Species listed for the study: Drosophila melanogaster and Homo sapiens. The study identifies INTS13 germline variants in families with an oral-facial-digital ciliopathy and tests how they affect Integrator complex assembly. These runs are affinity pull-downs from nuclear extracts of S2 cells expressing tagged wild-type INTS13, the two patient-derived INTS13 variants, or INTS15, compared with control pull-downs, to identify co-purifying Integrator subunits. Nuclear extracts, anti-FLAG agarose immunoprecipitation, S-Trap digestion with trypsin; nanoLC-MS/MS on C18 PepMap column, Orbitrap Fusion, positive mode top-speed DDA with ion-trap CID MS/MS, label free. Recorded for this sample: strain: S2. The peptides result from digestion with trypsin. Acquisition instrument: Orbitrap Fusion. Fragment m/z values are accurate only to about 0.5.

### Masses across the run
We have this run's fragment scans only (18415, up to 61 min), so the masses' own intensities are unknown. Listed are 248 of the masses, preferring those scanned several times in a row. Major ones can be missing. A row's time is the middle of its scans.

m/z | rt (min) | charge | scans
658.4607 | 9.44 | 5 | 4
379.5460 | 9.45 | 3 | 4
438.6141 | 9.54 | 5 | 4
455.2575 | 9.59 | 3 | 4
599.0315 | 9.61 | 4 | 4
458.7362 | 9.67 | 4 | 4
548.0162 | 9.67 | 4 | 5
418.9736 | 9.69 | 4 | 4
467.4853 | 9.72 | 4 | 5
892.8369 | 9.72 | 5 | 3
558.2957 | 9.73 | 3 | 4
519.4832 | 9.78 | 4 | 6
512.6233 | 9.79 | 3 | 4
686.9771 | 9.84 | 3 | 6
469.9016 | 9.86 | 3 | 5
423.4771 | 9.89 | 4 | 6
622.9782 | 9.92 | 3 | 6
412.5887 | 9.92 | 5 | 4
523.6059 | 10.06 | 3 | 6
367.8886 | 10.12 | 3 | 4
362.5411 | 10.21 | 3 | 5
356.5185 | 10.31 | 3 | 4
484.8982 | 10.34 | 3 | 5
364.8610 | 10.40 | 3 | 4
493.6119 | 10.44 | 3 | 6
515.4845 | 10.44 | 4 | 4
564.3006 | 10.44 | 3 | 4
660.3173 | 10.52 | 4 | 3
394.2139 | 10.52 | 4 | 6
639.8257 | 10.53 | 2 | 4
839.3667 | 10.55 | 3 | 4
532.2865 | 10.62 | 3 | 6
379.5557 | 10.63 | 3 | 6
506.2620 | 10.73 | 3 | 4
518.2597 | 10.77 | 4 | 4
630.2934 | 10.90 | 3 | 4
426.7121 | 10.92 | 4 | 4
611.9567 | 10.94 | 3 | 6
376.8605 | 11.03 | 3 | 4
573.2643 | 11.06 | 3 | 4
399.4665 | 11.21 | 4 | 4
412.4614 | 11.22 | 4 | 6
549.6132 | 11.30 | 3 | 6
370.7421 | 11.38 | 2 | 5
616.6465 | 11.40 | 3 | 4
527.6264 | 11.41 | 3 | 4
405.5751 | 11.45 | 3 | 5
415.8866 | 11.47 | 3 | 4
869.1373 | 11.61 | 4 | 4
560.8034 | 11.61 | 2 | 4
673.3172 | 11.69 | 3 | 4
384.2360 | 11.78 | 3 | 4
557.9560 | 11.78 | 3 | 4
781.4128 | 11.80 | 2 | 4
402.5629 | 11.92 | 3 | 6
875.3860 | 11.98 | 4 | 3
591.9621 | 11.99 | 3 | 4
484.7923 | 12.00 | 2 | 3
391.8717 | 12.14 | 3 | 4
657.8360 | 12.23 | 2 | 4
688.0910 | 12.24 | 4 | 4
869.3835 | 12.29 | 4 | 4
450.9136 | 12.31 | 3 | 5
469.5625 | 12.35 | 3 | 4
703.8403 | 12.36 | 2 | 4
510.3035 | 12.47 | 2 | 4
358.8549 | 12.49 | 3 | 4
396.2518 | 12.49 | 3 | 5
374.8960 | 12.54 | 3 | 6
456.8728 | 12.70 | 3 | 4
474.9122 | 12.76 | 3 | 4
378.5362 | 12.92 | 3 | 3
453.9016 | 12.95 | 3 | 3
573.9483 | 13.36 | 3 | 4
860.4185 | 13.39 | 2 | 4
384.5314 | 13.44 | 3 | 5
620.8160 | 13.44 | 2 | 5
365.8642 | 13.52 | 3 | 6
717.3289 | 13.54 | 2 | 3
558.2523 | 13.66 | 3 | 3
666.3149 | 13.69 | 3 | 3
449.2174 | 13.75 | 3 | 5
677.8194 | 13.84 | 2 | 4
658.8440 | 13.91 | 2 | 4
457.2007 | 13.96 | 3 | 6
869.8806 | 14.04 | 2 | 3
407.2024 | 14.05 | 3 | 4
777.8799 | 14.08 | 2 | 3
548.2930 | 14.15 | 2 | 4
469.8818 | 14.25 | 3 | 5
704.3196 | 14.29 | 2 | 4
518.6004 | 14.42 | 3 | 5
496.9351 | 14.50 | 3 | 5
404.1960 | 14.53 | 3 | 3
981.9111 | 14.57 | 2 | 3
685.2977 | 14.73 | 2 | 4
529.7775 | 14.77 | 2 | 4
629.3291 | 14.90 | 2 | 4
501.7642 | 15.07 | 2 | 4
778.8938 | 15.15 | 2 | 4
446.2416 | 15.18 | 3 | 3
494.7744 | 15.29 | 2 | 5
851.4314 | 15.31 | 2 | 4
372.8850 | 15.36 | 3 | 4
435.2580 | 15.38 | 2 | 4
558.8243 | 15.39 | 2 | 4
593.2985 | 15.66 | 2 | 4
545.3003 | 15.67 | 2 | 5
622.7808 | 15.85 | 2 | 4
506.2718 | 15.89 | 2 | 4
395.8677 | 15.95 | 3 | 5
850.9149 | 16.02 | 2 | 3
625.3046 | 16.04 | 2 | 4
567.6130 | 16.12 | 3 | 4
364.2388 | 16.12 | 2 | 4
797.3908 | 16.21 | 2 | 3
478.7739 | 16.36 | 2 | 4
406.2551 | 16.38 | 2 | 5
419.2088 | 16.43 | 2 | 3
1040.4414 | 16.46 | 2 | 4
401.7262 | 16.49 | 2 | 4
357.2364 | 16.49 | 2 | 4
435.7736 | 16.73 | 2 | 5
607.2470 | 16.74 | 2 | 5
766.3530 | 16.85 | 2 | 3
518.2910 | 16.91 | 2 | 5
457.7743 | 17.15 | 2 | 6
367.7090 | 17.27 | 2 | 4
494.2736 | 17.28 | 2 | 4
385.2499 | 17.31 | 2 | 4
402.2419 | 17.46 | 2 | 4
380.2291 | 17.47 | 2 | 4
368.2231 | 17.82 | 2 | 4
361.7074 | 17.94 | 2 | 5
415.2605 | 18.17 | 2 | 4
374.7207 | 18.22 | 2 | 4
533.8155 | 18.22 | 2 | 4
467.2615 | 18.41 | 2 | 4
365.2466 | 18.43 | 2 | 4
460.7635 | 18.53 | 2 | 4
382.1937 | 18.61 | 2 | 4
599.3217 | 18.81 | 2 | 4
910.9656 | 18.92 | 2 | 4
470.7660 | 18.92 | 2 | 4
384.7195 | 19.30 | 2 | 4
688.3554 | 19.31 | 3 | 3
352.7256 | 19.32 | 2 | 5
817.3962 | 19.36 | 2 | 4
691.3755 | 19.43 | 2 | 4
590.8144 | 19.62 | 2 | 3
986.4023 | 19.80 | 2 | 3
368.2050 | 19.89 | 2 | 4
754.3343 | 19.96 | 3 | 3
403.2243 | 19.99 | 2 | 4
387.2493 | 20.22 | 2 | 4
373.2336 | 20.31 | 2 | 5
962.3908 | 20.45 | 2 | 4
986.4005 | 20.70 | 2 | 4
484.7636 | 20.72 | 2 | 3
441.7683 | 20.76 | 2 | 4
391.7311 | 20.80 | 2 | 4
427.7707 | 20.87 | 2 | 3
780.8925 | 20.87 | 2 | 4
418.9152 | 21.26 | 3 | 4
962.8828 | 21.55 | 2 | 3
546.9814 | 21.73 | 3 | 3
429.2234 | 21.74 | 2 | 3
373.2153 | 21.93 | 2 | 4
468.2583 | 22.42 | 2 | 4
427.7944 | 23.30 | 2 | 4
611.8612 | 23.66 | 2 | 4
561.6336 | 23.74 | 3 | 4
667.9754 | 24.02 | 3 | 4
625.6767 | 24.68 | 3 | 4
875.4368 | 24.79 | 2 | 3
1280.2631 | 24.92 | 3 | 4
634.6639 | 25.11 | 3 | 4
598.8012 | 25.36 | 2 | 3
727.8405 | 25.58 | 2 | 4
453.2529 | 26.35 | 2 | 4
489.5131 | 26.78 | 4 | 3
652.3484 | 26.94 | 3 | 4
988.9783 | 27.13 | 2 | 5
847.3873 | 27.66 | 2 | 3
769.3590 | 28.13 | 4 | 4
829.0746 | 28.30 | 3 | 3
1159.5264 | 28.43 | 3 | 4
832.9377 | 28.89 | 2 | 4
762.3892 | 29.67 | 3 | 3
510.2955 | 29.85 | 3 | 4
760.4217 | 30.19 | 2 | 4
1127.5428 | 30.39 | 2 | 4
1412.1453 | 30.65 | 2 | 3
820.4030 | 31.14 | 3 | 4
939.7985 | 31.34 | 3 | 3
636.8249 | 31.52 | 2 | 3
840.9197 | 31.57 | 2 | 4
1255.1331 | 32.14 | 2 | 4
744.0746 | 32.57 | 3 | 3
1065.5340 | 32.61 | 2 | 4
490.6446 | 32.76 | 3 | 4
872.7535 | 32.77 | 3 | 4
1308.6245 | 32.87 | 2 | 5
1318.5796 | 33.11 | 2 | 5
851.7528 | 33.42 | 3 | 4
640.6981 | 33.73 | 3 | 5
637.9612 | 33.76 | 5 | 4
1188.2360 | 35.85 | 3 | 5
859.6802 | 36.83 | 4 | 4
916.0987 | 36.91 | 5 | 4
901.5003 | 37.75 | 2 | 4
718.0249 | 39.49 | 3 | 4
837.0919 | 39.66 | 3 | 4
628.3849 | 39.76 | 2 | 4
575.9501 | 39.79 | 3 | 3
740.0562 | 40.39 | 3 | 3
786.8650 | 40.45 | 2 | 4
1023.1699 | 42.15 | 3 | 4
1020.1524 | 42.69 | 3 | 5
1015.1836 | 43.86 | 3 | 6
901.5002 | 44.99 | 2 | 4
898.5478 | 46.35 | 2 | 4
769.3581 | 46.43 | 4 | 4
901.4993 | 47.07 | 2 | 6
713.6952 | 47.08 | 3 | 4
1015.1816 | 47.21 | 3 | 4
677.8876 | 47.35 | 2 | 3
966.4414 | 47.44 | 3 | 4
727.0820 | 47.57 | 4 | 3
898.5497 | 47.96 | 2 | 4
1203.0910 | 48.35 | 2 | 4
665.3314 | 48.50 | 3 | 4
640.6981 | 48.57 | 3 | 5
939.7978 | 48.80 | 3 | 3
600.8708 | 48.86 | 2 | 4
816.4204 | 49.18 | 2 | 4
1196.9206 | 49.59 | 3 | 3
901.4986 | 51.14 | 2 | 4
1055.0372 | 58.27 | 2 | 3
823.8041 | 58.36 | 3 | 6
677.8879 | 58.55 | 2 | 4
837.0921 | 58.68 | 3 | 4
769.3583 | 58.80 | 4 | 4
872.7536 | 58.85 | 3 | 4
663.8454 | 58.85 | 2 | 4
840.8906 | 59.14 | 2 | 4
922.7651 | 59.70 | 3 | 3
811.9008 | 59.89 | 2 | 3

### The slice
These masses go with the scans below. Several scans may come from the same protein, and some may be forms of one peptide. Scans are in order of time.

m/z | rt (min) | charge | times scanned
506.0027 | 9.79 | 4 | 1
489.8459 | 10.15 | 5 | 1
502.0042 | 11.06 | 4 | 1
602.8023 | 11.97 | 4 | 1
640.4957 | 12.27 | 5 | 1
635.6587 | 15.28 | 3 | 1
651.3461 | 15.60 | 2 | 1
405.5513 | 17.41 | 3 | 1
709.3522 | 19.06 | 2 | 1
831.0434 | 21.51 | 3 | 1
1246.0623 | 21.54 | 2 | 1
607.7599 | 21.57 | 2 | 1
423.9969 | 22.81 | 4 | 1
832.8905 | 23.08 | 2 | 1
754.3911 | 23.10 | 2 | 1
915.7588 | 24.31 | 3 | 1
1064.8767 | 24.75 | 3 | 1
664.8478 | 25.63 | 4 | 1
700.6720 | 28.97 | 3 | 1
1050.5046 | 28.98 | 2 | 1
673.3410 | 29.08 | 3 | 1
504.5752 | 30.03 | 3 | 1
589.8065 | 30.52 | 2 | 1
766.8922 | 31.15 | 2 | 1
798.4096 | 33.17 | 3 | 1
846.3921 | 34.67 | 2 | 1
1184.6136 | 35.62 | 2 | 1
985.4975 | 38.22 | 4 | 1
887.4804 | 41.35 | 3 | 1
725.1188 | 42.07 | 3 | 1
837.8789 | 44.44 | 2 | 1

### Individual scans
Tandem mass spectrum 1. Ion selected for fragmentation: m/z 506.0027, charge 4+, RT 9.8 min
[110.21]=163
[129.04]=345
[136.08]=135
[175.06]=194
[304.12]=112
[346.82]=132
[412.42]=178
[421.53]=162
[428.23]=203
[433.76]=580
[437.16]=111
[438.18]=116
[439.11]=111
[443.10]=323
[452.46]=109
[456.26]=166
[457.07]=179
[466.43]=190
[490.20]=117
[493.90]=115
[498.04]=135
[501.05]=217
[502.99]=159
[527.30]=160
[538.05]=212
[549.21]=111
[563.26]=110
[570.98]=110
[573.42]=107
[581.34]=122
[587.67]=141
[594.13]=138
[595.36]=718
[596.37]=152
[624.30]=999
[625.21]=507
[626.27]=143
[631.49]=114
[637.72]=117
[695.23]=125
What it could be:
* RPPM[+15.9949]HGPDGNNHAPAPLAR | confident, 99%
Peak identities: y6 = 624.30 | b11^2 = 595.36 | y6 iso1 = 625.21 | a1 = 129.04 | b12^3 = 443.10 | y1 = 175.06 | y4 = 456.26 | y5 = 527.30 | b6^2 = 346.82 | y7 = 695.23

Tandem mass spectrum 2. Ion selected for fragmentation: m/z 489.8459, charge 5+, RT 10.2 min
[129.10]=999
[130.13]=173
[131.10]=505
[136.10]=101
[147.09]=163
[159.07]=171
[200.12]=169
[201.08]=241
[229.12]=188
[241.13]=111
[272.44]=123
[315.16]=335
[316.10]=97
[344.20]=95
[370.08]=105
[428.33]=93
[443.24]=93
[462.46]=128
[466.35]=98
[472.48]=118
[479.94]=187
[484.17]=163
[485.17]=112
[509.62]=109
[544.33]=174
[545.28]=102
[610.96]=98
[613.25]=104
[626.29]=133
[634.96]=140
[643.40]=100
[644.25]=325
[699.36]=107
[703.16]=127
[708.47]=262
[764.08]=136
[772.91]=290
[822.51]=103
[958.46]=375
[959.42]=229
What it could be: no confident match

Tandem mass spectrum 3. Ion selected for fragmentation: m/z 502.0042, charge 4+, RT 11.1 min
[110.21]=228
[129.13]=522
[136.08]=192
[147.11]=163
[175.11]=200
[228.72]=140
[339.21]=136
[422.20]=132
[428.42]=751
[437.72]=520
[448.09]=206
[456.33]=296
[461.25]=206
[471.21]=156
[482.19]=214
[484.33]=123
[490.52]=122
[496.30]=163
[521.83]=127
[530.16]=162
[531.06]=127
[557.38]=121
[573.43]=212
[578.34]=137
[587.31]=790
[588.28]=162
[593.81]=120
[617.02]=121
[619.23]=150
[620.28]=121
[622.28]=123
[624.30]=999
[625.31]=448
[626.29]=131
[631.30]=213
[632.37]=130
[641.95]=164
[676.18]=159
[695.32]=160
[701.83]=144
Compared with scan 1, the neutral mass is about 15.99 Da lighter. The peaks in common include scan 1's y1, y4, y6 and y7. Moved by the same mass, divided by the ion's charge: that scan's b11^2 to 587.31, b12^3 to 437.72.
What it could be:
* RPPMHGPDGNNHAPAPLAR | confident, 99%
Peak identities: y6 = 624.30 | b11^2 = 587.31 | a1 = 129.13 | b12^3 = 437.72 | y6 iso1 = 625.31 | y4 = 456.33 | b4 = 482.19 | y1 = 175.11 | b10^2 = 530.16 | y7 = 695.32 | b6 = 676.18 | b5 = 619.23 | y4^2 = 228.72 | b11-H2O^2 = 578.34 | y12^2 or y18^3 = 617.02

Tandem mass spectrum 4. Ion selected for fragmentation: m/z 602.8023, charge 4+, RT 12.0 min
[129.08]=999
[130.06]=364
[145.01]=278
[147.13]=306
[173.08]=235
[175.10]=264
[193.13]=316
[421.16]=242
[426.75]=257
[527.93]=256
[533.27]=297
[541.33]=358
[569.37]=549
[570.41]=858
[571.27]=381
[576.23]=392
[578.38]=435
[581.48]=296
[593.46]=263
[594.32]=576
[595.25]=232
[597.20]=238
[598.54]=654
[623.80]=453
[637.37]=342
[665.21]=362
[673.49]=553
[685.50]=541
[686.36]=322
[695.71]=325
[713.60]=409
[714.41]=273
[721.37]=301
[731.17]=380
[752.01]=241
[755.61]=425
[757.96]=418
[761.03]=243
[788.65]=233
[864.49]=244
What it could be:
* HMTEADQHLVHQEARPPGVGAK | confident, 99%
Peak identities: b5 = 570.41 | precursor-H2O^4 = 598.54 | y13^2 = 673.49 | b6 = 685.50 | y12^2 = 623.80 | y21^3 = 757.96 | b5 iso1 = 571.27 | y1 = 147.13 | y9^2 = 426.75

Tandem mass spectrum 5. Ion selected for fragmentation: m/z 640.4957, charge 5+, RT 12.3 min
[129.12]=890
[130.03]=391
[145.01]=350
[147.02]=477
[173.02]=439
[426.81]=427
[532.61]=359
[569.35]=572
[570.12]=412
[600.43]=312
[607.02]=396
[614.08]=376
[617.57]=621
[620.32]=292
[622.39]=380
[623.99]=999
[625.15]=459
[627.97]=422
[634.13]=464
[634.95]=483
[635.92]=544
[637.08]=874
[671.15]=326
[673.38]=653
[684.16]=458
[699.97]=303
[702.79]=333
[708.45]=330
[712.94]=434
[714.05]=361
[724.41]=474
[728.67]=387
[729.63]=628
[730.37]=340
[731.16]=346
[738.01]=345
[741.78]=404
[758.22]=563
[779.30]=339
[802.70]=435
What it could be:
* DGDDDEKHM[+15.9949]TEADQHLVHQEARPPGVGAK | probable, 90%
Peak identities: precursor-H2O^5 = 637.08 | y1 = 147.02 | b2 = 173.02 | a2 = 145.01 | y14^2 = 730.37

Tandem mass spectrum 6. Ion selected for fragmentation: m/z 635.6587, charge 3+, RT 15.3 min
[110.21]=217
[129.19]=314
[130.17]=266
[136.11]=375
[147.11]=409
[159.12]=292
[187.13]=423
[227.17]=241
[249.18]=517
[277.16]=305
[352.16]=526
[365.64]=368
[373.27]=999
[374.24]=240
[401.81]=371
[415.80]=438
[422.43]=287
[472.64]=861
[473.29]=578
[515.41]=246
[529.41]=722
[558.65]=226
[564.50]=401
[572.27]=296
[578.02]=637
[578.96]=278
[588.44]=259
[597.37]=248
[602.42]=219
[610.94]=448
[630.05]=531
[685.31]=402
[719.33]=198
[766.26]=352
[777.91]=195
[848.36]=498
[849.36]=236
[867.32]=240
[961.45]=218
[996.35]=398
What it could be:
* DVHVQNHNLYIAQPEK | confident, 99%
Peak identities: y3 = 373.27 | b8^2 = 472.64 | b9^2 = 529.41 | b3 = 352.16 | y7 = 848.36 | b10^2 = 610.94 | b7^2 = 415.80 | a2 = 187.13 | y1 = 147.11 | y6 = 685.31 | y14^3 = 564.50 | imm. Y = 136.11 | y1-H2O = 129.19 | y5 = 572.27 | y15^3 = 597.37 | y3 iso1 = 374.24 | y7 iso1 = 849.36 | y8 = 961.45 | imm. H = 110.21 | y12-NH3^2 or y12-H2O^2 = 719.33

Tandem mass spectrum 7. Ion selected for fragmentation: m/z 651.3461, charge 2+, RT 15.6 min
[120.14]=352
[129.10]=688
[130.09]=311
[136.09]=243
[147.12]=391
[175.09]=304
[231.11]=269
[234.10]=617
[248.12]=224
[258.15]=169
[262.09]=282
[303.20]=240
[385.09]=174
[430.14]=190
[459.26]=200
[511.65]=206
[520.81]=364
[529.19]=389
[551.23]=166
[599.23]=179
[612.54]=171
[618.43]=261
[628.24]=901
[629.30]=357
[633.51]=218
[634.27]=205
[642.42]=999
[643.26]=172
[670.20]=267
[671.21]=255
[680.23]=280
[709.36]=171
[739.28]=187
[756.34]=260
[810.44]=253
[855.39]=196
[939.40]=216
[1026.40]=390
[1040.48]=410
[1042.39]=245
What it could be:
* NFTETHLAQIK | confident, 99%
Peak identities: precursor-H2O^2 = 642.42 | y1-H2O = 129.10 | a2 = 234.10 | y9 = 1040.48 | y1 = 147.12 | y9^2 = 520.81 | imm. F = 120.14 | b2 = 262.09 | y7 = 810.44 | b9 = 1042.39 | y8 = 939.40 | y4 = 459.26 | y6 = 709.36

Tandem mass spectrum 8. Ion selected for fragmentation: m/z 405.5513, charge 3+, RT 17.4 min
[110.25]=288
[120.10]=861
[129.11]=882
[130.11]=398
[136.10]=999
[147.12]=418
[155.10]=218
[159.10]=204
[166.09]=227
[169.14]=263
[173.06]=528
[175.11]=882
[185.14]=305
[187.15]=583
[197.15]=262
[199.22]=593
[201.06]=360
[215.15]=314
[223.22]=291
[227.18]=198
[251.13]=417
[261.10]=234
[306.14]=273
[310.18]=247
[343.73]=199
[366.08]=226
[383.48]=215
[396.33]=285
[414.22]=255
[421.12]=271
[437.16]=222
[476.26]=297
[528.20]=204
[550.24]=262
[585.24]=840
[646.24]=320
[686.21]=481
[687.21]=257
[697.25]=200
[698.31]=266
What it could be:
* AEAQEGELLVR | possible, 40%
* AELTLTC[+57.0215]LHR picked at isotope +1 | unlikely, 15%
Peak identities, assuming the first: y1 = 175.11 | a2 = 173.06 | y6 = 686.21 | b2 = 201.06 | y6 iso1 = 687.21 | b7-H2O = 697.25 | y6^2 = 343.73

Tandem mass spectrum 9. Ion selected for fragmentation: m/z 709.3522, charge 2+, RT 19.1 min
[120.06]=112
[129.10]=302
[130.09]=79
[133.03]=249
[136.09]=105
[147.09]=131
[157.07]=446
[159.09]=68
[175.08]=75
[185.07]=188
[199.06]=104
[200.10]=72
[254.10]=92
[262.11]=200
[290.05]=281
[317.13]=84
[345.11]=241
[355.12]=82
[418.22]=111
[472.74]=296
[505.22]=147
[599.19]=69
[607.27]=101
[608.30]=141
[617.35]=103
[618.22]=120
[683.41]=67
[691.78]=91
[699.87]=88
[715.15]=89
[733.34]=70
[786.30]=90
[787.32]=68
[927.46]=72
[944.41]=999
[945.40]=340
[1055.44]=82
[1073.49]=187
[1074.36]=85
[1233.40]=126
What it could be:
* AIC[+57.0215]EPNDLSTGLK | confident, 99%
Peak identities: y9 = 944.41 | a2 = 157.07 | y9 iso1 = 945.40 | y1-H2O = 129.10 | y9^2 = 472.74 | b3 = 345.11 | b2 = 185.07 | y10 = 1073.49 | y5 = 505.22 | y11-H2O^2 = 608.30 | y1 = 147.09 | y11 = 1233.40 | y6 = 618.22 | y4 = 418.22 | y11^2 = 617.35 | y10 iso1 = 1074.36 | y3 or a3 = 317.13 | y10-H2O = 1055.44 | y9-NH3 = 927.46 | y7 = 733.34

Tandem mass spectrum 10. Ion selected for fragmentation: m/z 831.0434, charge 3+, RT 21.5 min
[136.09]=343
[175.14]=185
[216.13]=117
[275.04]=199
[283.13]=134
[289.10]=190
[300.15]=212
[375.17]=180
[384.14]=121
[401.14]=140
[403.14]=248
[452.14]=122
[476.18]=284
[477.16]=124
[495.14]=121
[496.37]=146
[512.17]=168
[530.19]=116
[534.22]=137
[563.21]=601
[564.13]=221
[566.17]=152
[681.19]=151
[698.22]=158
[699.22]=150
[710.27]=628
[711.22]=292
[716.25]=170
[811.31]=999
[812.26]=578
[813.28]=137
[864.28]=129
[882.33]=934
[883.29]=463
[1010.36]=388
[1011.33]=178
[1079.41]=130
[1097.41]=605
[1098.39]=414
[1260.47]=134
What it could be:
* GNQTESVINC[+57.0215]QYSQATFSTAER | confident, 99%
Peak identities: y7 = 811.31 | y8 = 882.33 | y6 = 710.27 | y10 = 1097.41 | y5 = 563.21 | y7 iso1 = 812.26 | y8 iso1 = 883.29 | y10 iso1 = 1098.39 | y9 = 1010.36 | imm. Y = 136.09 | y6 iso1 = 711.22 | y4 = 476.18 | y5 iso1 = 564.13 | b3 = 300.15 | y1 = 175.14 | y3 = 375.17 | y9 iso1 = 1011.33 | b7 = 716.25 | b5-H2O = 512.17 | b7-H2O or b12^2 = 698.22 | b4 = 401.14 | b3-NH3 = 283.13 | y11 = 1260.47 | y10-H2O = 1079.41 | y8-H2O = 864.28 | y4 iso1 = 477.16 | b4-NH3 = 384.14 | b5 = 530.19

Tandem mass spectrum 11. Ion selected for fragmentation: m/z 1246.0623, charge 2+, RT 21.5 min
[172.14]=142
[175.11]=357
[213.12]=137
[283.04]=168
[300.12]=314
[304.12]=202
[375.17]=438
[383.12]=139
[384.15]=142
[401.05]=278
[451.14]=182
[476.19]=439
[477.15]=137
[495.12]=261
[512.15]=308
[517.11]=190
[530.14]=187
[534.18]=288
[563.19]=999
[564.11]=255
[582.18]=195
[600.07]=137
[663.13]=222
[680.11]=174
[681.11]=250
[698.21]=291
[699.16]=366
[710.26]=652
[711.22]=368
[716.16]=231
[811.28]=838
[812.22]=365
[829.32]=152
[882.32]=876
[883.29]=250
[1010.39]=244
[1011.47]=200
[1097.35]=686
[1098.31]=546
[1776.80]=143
The same neutral mass as scan 10, in a different charge state and at about the same time. Shared peaks include that scan's y3, y4, y5, y6, y7, y8, y9 and y10.
What it could be:
* GNQTESVINC[+57.0215]QYSQATFSTAER | confident, 99%
Peak identities: y5 = 563.19 | y8 = 882.32 | y7 = 811.28 | y10 = 1097.35 | y6 = 710.26 | y10 iso1 = 1098.31 | y4 = 476.19 | y3 = 375.17 | y6 iso1 = 711.22 | b7-NH3 = 699.16 | y7 iso1 = 812.22 | y1 = 175.11 | b3 = 300.12 | b5-H2O = 512.15 | b7-H2O = 698.21 | b4 = 401.05 | y5 iso1 = 564.11 | y8 iso1 = 883.29 | y9 = 1010.39 | b7 = 716.16 | y2 = 304.12 | y9 iso1 = 1011.47 | b5 = 530.14 | b3-NH3 = 283.04 | b8 = 829.32 | b4-NH3 = 384.15 | b2 = 172.14 | b4-H2O = 383.12 | y4 iso1 = 477.15 | b6-NH3 = 600.07

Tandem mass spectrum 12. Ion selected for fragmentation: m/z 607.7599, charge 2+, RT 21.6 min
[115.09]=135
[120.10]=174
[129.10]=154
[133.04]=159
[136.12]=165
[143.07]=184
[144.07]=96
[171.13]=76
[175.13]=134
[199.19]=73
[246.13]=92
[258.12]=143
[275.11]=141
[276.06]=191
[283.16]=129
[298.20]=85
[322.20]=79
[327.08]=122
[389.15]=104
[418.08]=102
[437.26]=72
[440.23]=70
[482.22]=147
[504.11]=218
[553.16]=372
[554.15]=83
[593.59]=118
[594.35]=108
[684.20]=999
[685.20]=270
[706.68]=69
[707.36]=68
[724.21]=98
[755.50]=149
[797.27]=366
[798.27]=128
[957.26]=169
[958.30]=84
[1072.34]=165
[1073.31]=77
What it could be:
* AADC[+57.0215]IMAC[+57.0215]FR | confident, 99%
Peak identities: y5 = 684.20 | y4 = 553.16 | y6 = 797.27 | y5 iso1 = 685.20 | b2 = 143.07 | imm. F = 120.10 | y7 = 957.26 | y8 = 1072.34 | y3 = 482.22 | b3 = 258.12 | a2 = 115.09 | y1 = 175.13 | y6 iso1 = 798.27 | b4 = 418.08 | y7 iso1 = 958.30 | y4 iso1 = 554.15 | y2 = 322.20 | y8 iso1 = 1073.31

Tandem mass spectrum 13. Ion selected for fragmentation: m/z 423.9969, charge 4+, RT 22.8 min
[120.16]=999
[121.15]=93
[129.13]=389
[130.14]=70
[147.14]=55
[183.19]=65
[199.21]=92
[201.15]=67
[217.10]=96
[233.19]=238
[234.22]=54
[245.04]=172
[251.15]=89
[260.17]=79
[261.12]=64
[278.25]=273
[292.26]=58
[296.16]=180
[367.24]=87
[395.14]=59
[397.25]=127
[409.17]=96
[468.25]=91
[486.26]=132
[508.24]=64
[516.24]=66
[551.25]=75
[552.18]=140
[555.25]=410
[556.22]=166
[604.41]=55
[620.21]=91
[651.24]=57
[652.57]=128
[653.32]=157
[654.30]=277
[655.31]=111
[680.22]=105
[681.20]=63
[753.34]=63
What it could be:
* FLKPPLDEVVSAHLK | confident, 99%
Peak identities: imm. F = 120.16 | y5 = 555.25 | y1-H2O = 129.13 | y6 = 654.30 | y5^2 = 278.25 | a2 = 233.19 | y5 iso1 = 556.22 | y12^2 = 653.32 | b4 = 486.26 | y3 = 397.25 | y6 iso1 = 655.31 | y3^2 = 199.21 | y4 = 468.25 | y2 = 260.17 | y7 = 753.34 | b5^2 = 292.26 | y1 = 147.14

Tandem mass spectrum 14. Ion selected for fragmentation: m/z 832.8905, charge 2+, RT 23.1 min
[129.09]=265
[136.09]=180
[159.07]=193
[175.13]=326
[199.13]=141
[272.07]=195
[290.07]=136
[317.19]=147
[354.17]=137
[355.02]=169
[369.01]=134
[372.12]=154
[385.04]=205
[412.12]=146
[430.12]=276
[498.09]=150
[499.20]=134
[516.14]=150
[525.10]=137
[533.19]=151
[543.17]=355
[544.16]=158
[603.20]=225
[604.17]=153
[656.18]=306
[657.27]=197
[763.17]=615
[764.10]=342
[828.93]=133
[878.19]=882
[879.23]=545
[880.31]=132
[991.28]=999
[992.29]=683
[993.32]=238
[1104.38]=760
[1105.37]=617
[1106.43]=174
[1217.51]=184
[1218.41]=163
What it could be:
* GTGTMLLLDC[+57.0215]GQQDR | confident, 99%
Peak identities: y8 = 991.28 | y7 = 878.19 | y9 = 1104.38 | y8 iso1 = 992.29 | y9 iso1 = 1105.37 | y6 = 763.17 | y7 iso1 = 879.23 | b6-H2O = 543.17 | y6 iso1 = 764.10 | y1 = 175.13 | b7-H2O = 656.18 | b5-H2O = 430.12 | y5 = 603.20 | y2-H2O = 272.07 | b2 = 159.07 | y10 = 1217.51 | y10 iso1 = 1218.41 | b6-H2O iso1 = 544.16 | a6 = 533.19 | b4 = 317.19 | y2 = 290.07

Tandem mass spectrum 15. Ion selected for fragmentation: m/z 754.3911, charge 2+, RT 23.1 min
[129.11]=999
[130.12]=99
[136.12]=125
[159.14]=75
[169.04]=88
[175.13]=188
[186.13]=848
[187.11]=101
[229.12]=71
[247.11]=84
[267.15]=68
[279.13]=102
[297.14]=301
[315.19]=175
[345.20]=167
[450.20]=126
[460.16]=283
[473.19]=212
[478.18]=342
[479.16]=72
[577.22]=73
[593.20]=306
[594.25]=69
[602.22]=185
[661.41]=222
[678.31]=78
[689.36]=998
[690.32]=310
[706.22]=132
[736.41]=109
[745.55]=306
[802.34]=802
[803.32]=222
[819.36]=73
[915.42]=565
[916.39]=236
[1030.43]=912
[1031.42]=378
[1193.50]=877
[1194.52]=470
What it could be:
* [+42.0106]-SGKYDLLSEQGLR | confident, 99%
Peak identities: y6 = 689.36 | y9 = 1030.43 | y10 = 1193.50 | y7 = 802.34 | y8 = 915.42 | y10 iso1 = 1194.52 | y9 iso1 = 1031.42 | b4 = 478.18 | y6 iso1 = 690.32 | precursor-H2O^2 = 745.55 | b5 = 593.20 | b3-H2O = 297.14 | b4-H2O = 460.16 | y8 iso1 = 916.39 | y7 iso1 = 803.32 | y11^2 = 661.41 | y4 = 473.19 | y1 = 175.13 | y5 = 602.22 | b3 = 315.19 | y3 or y6^2 = 345.20 | b6 = 706.22 | a4 = 450.20 | imm. Y = 136.12 | b2-H2O = 169.04 | a6 = 678.31 | a2 = 159.14 | b7 = 819.36 | b4 iso1 = 479.16 | b5 iso1 = 594.25

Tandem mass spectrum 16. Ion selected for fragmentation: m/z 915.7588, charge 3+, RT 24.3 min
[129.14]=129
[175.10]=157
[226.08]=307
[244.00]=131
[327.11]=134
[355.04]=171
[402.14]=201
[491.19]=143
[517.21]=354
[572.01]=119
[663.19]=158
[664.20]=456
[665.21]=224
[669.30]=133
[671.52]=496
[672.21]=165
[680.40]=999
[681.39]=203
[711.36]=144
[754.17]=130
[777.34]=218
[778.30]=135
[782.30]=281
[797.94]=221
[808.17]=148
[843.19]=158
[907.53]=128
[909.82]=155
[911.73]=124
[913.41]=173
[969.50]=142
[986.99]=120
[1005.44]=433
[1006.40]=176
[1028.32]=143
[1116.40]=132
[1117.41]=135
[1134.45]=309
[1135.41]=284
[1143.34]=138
What it could be:
* RPAEQSIMDDENPQENNLFDNIR | confident, 99%
Peak identities: y11^2 = 680.40 | y5 = 664.20 | y8 = 1005.44 | y4 = 517.21 | y9 = 1134.45 | a2 = 226.08 | b7 = 782.30 | y5 iso1 = 665.21 | y6 = 777.34 | y3 = 402.14 | y8 iso1 = 1006.40 | b8 = 913.41 | y1 = 175.10 | precursor-H2O^3 = 909.82 | b9 = 1028.32 | b10 = 1143.34 | y6 iso1 = 778.30 | y9-NH3 = 1117.41 | b6 = 669.30 | y9-H2O = 1116.40

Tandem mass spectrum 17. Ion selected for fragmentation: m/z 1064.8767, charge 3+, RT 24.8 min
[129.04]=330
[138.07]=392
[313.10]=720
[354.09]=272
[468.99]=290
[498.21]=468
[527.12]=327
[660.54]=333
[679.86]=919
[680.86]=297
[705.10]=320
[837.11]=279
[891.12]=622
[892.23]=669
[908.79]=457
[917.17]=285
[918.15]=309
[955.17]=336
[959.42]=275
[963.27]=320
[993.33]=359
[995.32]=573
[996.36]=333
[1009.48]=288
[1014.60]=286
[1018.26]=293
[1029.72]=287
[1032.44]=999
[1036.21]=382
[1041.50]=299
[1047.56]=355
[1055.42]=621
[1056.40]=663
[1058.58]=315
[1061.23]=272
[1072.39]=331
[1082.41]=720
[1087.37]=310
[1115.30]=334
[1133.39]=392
What it could be:
* RLVEPAETVSPASAPSQLPAGDQDADLDTLK picked at isotope +1 | possible, 60%
Peak identities: y13^2 = 679.86 | b10 = 1082.41 | y17^2 = 892.23 | y21^2 = 1055.42 | b9 = 995.32 | b4 = 498.21 | y10 = 1133.39 | b9 iso1 = 996.36 | a1 or y1-H2O = 129.04 | precursor-H2O^3 = 1058.58 | b22^2 = 1087.37 | y9 = 1018.26 | b21^2 = 1029.72 | b18^2 = 917.17

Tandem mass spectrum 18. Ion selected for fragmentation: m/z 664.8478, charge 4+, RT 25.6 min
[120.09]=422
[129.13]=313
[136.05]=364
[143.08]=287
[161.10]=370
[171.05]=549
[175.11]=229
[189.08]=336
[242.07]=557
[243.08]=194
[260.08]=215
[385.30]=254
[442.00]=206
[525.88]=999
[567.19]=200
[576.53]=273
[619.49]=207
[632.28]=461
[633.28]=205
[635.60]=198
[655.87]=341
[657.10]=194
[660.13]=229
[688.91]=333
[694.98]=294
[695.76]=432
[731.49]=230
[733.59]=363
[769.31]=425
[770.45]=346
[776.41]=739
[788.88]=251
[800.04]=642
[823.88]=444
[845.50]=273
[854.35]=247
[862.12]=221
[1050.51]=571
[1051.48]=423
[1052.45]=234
What it could be:
* TSAAGADGPAHEVVELTPALHSIGISR | probable, 90%
Peak identities: y10^2 = 525.88 | y23^3 = 776.41 | y24^3 = 800.04 | y10 = 1050.51 | b3-H2O = 242.07 | b2-H2O = 171.05 | y6 = 632.28 | y7 = 769.31 | y10 iso1 = 1051.48 | a2 = 161.10 | y21^3 = 733.59 | b2 = 189.08 | y20^3 = 694.98 | y11^2 = 576.53 | y7^2 = 385.30 | y1 = 175.11 | b3 = 260.08 | y6 iso1 = 633.28

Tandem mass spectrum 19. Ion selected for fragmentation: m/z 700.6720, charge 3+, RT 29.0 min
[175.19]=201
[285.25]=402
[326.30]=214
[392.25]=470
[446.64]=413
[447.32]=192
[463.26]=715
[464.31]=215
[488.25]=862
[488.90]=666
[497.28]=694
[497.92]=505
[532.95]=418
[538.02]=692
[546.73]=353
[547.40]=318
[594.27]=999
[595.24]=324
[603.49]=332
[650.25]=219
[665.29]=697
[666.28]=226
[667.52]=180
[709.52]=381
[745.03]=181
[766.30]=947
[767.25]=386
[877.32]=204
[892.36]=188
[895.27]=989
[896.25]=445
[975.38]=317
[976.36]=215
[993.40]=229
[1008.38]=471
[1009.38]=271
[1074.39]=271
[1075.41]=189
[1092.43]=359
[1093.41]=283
What it could be:
* FHIDHLETVIETAMAGC[+57.0215]R | confident, 99%
Peak identities: y5 = 594.27 | y8 = 895.27 | y7 = 766.30 | y4 = 463.26 | y6 = 665.29 | b8^2 = 497.28 | y9 = 1008.38 | y3 = 392.25 | y8 iso1 = 896.25 | b7^2 = 446.64 | b2 = 285.25 | y7 iso1 = 767.25 | b12-H2O^2 = 709.52 | b9 = 1092.43 | b9^2 or b14^3 = 546.73 | b10^2 = 603.49 | y5 iso1 = 595.24 | b9 iso1 = 1093.41 | y9 iso1 = 1009.38 | b9-H2O = 1074.39 | b8 = 993.40 | y6 iso1 = 666.28 | b5 = 650.25 | y4 iso1 = 464.31 | y8-H2O = 877.32 | y1 = 175.19 | b9-H2O iso1 = 1075.41 | b7 = 892.36 | b13-H2O^2 = 745.03

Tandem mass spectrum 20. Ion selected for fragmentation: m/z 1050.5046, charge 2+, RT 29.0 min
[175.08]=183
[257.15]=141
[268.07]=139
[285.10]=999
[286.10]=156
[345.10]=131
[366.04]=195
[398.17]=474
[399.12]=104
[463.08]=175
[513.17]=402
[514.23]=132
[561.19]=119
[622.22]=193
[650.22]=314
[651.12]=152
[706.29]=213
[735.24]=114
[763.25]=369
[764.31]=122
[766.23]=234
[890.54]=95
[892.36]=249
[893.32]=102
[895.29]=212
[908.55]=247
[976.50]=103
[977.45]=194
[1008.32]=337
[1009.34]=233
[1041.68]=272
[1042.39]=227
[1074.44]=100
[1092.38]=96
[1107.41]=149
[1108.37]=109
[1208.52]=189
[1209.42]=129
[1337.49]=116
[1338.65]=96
Same neutral mass as scan 19, at another charge and at about the same time. Shared peaks include that scan's b5, b7, b9, y1, y4, y7, y8 and y9.
What it could be:
* FHIDHLETVIETAMAGC[+57.0215]R | confident, 99%
Peak identities: b2 = 285.10 | b3 = 398.17 | b4 = 513.17 | b6 = 763.25 | y9 = 1008.32 | b5 = 650.22 | precursor-H2O^2 = 1041.68 | b7 = 892.36 | y16^2 = 908.55 | y7 = 766.23 | y9 iso1 = 1009.34 | precursor-NH3^2 = 1042.39 | y8 = 895.29 | a5 = 622.22 | y11 = 1208.52 | y1 = 175.08 | y4 = 463.08 | b5 iso1 = 651.12 | y10 = 1107.41 | a2 = 257.15 | b2-NH3 = 268.07 | b4 iso1 = 514.23 | y11 iso1 = 1209.42 | b6 iso1 = 764.31 | y12 = 1337.49 | a6 = 735.24 | y10 iso1 = 1108.37 | b3 iso1 = 399.12 | b7 iso1 = 893.32 | b9-H2O = 1074.44 | b9 = 1092.38 | y12 iso1 = 1338.65

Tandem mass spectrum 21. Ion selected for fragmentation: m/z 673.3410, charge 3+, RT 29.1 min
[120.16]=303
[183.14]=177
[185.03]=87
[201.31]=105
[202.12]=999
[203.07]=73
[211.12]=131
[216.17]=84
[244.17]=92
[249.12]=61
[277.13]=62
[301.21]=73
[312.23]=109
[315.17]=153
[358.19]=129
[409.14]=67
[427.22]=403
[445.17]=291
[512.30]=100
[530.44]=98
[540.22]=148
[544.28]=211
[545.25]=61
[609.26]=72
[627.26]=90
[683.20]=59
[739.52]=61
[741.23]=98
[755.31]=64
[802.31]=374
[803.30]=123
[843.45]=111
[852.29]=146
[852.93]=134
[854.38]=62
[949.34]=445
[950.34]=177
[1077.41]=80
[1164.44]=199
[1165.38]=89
What it could be:
* SNIPLTDISQFEEVSGGPK | confident, 99%
Peak identities: b2 = 202.12 | y9 = 949.34 | y5-H2O = 427.22 | y8 = 802.31 | imm. F = 120.16 | y5 = 445.17 | y6 = 544.28 | y11 = 1164.44 | y9 iso1 = 950.34 | b3 = 315.17 | y16^2 = 852.29 | y4 = 358.19 | y8 iso1 = 803.30 | y16-H2O^2 = 843.45 | y10-H2O^2 = 530.44 | b7 = 741.23 | y2 = 244.17 | y11 iso1 = 1165.38 | b2-NH3 = 185.03 | y10 = 1077.41 | y3 = 301.21 | b8 = 854.38 | y6 iso1 = 545.25

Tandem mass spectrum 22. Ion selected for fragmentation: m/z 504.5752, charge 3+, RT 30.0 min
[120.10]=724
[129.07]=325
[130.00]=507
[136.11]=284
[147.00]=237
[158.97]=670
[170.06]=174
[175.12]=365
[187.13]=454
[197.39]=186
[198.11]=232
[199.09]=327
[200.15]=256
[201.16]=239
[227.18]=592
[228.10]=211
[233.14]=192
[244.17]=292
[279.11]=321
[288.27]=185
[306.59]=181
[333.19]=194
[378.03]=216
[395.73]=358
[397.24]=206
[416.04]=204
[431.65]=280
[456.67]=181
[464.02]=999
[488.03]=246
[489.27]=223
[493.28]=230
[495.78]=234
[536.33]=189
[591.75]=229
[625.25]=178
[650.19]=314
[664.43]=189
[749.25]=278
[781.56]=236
What it could be:
* GKDFWDIWMSAR | likely, 80%
Peak identities: y4 = 464.02 | imm. F = 120.10 | imm. W = 158.97 | y1 = 175.12 | y5 = 650.19 | b7^2 = 431.65 | b6 = 749.25 | y3 = 333.19

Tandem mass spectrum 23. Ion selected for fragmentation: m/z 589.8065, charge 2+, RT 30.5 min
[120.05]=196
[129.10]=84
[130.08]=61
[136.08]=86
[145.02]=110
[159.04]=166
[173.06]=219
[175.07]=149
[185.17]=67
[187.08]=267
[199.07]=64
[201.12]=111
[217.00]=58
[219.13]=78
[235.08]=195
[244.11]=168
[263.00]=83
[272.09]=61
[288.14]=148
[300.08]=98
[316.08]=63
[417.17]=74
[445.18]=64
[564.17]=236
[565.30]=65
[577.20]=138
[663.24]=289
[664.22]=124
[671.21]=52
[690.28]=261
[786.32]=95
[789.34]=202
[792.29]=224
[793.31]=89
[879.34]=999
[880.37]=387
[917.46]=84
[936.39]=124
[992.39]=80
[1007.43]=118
What it could be:
* DAISEVFELR | confident, 99%
Peak identities: y7 = 879.34 | y7 iso1 = 880.37 | y5 = 663.24 | b2 = 187.08 | y4 = 564.17 | y6 = 792.29 | imm. F = 120.05 | a2 = 159.04 | y1 = 175.07 | y2 = 288.14 | y5 iso1 = 664.22 | b3 = 300.08 | y6 iso1 = 793.31 | y8 = 992.39 | y3 = 417.17 | y4 iso1 = 565.30 | a3 = 272.09

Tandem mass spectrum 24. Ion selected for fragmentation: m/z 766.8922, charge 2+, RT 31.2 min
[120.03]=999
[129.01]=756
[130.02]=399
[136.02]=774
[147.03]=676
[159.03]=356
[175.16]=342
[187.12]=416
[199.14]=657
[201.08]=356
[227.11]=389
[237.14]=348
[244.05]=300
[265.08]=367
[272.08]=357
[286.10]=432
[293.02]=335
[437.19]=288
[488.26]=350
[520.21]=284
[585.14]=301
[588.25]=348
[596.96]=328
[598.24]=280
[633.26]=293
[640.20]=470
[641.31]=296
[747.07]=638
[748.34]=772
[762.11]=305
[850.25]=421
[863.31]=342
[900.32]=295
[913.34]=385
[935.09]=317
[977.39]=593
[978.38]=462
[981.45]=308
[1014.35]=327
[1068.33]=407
What it could be:
* EYLLNFIASSGYR | probable, 90%
Peak identities: imm. F = 120.03 | imm. Y = 136.02 | y6 = 640.20 | a2 = 265.08 | y1 = 175.16 | b2 = 293.02 | y9 = 1014.35 | y8 = 900.32 | b5 = 633.26

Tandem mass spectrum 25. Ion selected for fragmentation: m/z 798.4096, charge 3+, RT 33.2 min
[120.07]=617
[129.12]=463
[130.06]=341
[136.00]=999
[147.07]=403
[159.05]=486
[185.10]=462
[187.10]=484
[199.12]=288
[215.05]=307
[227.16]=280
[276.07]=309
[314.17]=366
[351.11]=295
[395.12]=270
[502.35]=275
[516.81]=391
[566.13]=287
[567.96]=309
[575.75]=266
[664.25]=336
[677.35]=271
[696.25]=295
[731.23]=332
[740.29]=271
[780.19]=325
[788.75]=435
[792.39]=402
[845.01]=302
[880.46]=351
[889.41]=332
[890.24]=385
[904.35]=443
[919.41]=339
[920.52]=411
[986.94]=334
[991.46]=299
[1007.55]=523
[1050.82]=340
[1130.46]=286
What it could be:
* M[+15.9949]QQQEFDNLIILHAISTTFK | probable, 90%
Peak identities: imm. F = 120.07 | y1-H2O = 129.12 | y8 = 904.35 | y1 = 147.07 | precursor-H2O^3 = 792.39 | b18^2 = 1050.82 | y17^3 = 664.25 | b2 = 276.07 | b17-NH3^2 or b17-H2O^2 = 991.46 | y6 = 696.25 | y10^2 = 566.13 | y10 = 1130.46 | y3 = 395.12 | b9^2 = 575.75

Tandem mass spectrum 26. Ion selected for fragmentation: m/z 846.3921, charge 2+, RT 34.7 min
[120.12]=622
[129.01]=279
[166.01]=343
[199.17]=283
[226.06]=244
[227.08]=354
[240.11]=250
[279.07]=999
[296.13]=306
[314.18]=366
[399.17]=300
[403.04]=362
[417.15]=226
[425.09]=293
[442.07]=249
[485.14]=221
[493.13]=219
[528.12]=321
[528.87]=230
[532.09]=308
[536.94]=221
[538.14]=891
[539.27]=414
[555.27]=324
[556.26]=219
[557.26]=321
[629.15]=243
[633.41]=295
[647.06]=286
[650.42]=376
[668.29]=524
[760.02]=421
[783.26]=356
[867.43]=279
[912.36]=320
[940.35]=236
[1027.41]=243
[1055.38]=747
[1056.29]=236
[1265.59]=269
What it could be:
* QQANILDEGDDDVLF | confident, 99%
Peak identities: y2 = 279.07 | b5-NH3 = 538.14 | imm. F = 120.12 | b6 = 668.29 | b5-NH3 iso1 = 539.27 | b7 = 783.26 | y1 = 166.01 | b5 = 555.27 | b8 = 912.36 | b4-NH3 = 425.09 | b2-NH3 = 240.11 | b4 = 442.07 | y4 = 493.13

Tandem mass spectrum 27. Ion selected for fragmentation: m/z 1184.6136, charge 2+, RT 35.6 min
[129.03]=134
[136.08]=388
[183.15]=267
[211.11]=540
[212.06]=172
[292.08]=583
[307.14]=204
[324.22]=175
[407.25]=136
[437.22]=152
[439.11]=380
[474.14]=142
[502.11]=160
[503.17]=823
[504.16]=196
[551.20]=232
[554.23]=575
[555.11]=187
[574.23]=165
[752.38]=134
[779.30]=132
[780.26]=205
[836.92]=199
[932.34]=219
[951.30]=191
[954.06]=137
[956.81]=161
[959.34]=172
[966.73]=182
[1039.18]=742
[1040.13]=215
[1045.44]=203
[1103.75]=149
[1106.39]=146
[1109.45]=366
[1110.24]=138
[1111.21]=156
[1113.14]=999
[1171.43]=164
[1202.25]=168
What it could be:
* YQPLIDDPTPAILDELAPVC[+57.0215]K | probable, 90%
Peak identities: y4 = 503.17 | y19^2 = 1039.18 | b2 = 292.08 | y2 = 307.14 | y4 iso1 = 504.16 | y5 = 574.23 | b4 = 502.11 | a4 = 474.14 | y1-H2O = 129.03

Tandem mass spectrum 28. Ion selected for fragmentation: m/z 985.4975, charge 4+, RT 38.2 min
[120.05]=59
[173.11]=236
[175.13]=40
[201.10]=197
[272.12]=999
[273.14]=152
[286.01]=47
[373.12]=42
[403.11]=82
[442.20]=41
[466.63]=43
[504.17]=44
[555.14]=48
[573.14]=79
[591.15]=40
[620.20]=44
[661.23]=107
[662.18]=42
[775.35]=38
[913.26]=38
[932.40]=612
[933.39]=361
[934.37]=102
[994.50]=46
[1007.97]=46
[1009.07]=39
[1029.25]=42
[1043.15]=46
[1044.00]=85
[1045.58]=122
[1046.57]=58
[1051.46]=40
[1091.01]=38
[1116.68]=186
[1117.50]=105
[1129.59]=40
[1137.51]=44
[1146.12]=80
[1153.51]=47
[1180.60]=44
What it could be:
* TVAMTSPDSSTESQSLHILPDYMLAFAIPVLVHDPR | probable, 90%
Peak identities: y2 or b3 = 272.12 | y8 = 932.40 | y8 iso1 = 933.39 | a2 = 173.11 | b2 = 201.10 | y10 = 1116.68 | y9 = 1045.58 | y10 iso1 = 1117.50 | b4 = 403.11 | b6-H2O = 573.14 | imm. F = 120.05 | y9 iso1 = 1046.57 | b5 = 504.17 | y1 = 175.13 | b6 = 591.15 | a8 = 775.35

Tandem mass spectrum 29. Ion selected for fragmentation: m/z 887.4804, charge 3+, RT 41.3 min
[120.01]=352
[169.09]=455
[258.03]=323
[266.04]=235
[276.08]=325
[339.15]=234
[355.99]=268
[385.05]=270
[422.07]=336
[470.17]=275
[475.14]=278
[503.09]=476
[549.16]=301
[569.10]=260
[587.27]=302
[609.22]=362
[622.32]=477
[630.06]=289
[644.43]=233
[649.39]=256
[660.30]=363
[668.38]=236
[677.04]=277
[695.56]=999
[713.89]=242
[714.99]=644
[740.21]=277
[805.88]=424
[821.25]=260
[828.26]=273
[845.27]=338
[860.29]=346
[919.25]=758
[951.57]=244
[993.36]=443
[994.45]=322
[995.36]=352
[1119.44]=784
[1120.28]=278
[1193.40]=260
What it could be:
* VASVMVDKESIGVLISLIEQC[+57.0215]IEK | probable, 90%
Peak identities: y9 = 1119.44 | y7 = 919.25 | b14^2 = 714.99 | b16-H2O^2 = 805.88 | b12^2 = 609.22 | y2 = 276.08 | b3 = 258.03 | b6 = 587.27 | y4 = 549.16 | y9 iso1 = 1120.28 | y5 = 677.04 | b5-H2O = 470.17 | b13-H2O^2 = 649.39 | y12-H2O^2 = 713.89 | y5^2 or b4-H2O = 339.15

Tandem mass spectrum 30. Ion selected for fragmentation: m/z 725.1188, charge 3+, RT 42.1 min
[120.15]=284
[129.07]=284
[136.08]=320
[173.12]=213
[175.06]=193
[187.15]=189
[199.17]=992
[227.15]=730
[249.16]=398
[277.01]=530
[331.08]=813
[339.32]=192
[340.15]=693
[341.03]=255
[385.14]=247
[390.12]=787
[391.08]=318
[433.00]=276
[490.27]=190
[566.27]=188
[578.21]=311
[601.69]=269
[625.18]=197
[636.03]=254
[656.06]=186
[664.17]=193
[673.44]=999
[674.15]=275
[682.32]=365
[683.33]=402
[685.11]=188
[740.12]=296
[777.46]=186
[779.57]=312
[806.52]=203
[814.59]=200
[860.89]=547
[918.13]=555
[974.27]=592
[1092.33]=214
What it could be:
* LILIYLVPVKMLLGYLPSK | confident, 99%
Peak identities: y12^2 = 673.44 | a2 = 199.17 | y3 = 331.08 | b2 = 227.15 | b3 = 340.15 | y17^2 = 974.27 | y15^2 = 860.89 | imm. Y = 136.08 | y14^2 = 779.57 | y1-H2O = 129.07 | y11^2 = 625.18 | y6 = 664.17 | y10-H2O^2 = 566.27 | y7 = 777.46

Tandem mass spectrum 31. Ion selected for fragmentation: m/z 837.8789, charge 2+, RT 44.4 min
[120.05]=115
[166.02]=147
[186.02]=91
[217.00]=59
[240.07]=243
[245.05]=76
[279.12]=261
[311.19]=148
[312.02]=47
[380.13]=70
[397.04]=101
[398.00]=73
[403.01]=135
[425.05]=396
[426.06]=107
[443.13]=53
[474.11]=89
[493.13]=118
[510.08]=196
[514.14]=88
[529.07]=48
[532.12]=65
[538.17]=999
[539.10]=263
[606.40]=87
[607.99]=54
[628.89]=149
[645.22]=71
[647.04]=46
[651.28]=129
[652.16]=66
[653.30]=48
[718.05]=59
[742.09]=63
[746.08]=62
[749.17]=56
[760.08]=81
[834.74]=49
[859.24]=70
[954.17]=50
Relative to scan 26, the neutral mass is about 17.03 Da lighter. Recurring here: that scan's y1, y2 and y4. Shifted by that mass: that scan's b4 to 425.05, b5 to 538.17, b6 to 651.28.
What it could be:
* [-17.0265]-QQANILDEGDDDVLF | confident, 99%
Peak identities: b5 = 538.17 | b4 = 425.05 | b5 iso1 = 539.10 | y2 = 279.12 | b2 = 240.07 | b3 = 311.19 | y1 = 166.02 | b6 = 651.28 | y4 = 493.13 | imm. F = 120.05 | b4 iso1 = 426.06 | a4 = 397.04 | b6 iso1 = 652.16

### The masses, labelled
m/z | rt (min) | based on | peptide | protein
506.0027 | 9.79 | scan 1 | RPPM[+15.9949]HGPDGNNHAPAPLAR | Ythdf
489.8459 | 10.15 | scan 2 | unknown | -
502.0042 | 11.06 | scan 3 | RPPMHGPDGNNHAPAPLAR | Ythdf
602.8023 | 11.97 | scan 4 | HMTEADQHLVHQEARPPGVGAK | mei-38
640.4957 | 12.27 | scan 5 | DGDDDEKHM[+15.9949]TEADQHLVHQEARPPGVGAK | mei-38
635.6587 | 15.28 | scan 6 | DVHVQNHNLYIAQPEK | PCID2
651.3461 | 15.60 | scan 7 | NFTETHLAQIK | dup
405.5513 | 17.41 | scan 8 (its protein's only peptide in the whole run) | AEAQEGELLVR (only a guess) | RYR1, if the peptide is right (rests on one peptide)
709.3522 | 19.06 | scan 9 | AIC[+57.0215]EPNDLSTGLK | pds5
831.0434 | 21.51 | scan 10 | GNQTESVINC[+57.0215]QYSQATFSTAER | Ski6
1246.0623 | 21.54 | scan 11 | GNQTESVINC[+57.0215]QYSQATFSTAER | Ski6
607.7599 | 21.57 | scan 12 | AADC[+57.0215]IMAC[+57.0215]FR | PCID2
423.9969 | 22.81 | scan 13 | FLKPPLDEVVSAHLK | PCID2
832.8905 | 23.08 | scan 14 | GTGTMLLLDC[+57.0215]GQQDR | SD08104p (Q960C0)
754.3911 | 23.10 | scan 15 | [+42.0106]-SGKYDLLSEQGLR | Ski6
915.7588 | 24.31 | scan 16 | RPAEQSIMDDENPQENNLFDNIR | pds5
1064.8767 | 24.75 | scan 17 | RLVEPAETVSPASAPSQLPAGDQDADLDTLK picked at isotope +1 (uncertain) | dup, if the peptide is right
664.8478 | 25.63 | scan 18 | TSAAGADGPAHEVVELTPALHSIGISR | MED16
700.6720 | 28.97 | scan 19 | FHIDHLETVIETAMAGC[+57.0215]R | Ski6
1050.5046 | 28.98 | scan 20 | FHIDHLETVIETAMAGC[+57.0215]R | Ski6
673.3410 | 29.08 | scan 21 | SNIPLTDISQFEEVSGGPK | Ski6
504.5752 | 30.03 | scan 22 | GKDFWDIWMSAR (uncertain) | mRNA-cap, if the peptide is right
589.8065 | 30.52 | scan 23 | DAISEVFELR | RagC-D
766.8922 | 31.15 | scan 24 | EYLLNFIASSGYR | mRNA-cap
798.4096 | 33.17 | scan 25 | M[+15.9949]QQQEFDNLIILHAISTTFK | MED16
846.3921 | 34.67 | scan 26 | QQANILDEGDDDVLF | Vha36-1
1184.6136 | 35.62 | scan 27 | YQPLIDDPTPAILDELAPVC[+57.0215]K | pds5
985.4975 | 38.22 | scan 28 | TVAMTSPDSSTESQSLHILPDYMLAFAIPVLVHDPR | pds5
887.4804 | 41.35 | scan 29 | VASVMVDKESIGVLISLIEQC[+57.0215]IEK | pds5
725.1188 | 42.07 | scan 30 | LILIYLVPVKMLLGYLPSK | PCID2
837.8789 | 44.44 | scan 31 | [-17.0265]-QQANILDEGDDDVLF | Vha36-1

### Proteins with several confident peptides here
- Scans 4 and 5: 2 peptides of EG:80H7.11 protein (mei-38, Q9XZT3). These scans cover residues 169-197 of its 352 residues.
- Scans 6, 12, 13 and 30: 4 peptides of PCI domain-containing protein 2 homolog (PCID2, Q9VTL1). These scans cover residues 32-47, 52-66, 139-148 and 248-266 of its 395 residues.
- Scans 9, 16, 27, 28 and 29: 5 peptides of Precocious dissociation of sisters 5, isoform A (pds5, A1Z8S6). These scans cover residues 412-424, 602-625, 692-712, 998-1033 and 1175-1197 of its 1218 residues.
- Scans 10, 11, 15, 19, 20 and 21: 4 peptides of FI07225p (Ski6, Q9VK19). These scans cover residues 2-14, 61-82, 163-181 and 202-219 of its 246 residues.
- Scans 18 and 25: 2 peptides of Mediator of RNA polymerase II transcription subunit 16 (MED16, Q9W278). These scans cover residues 207-233 and 527-546 of its 818 residues.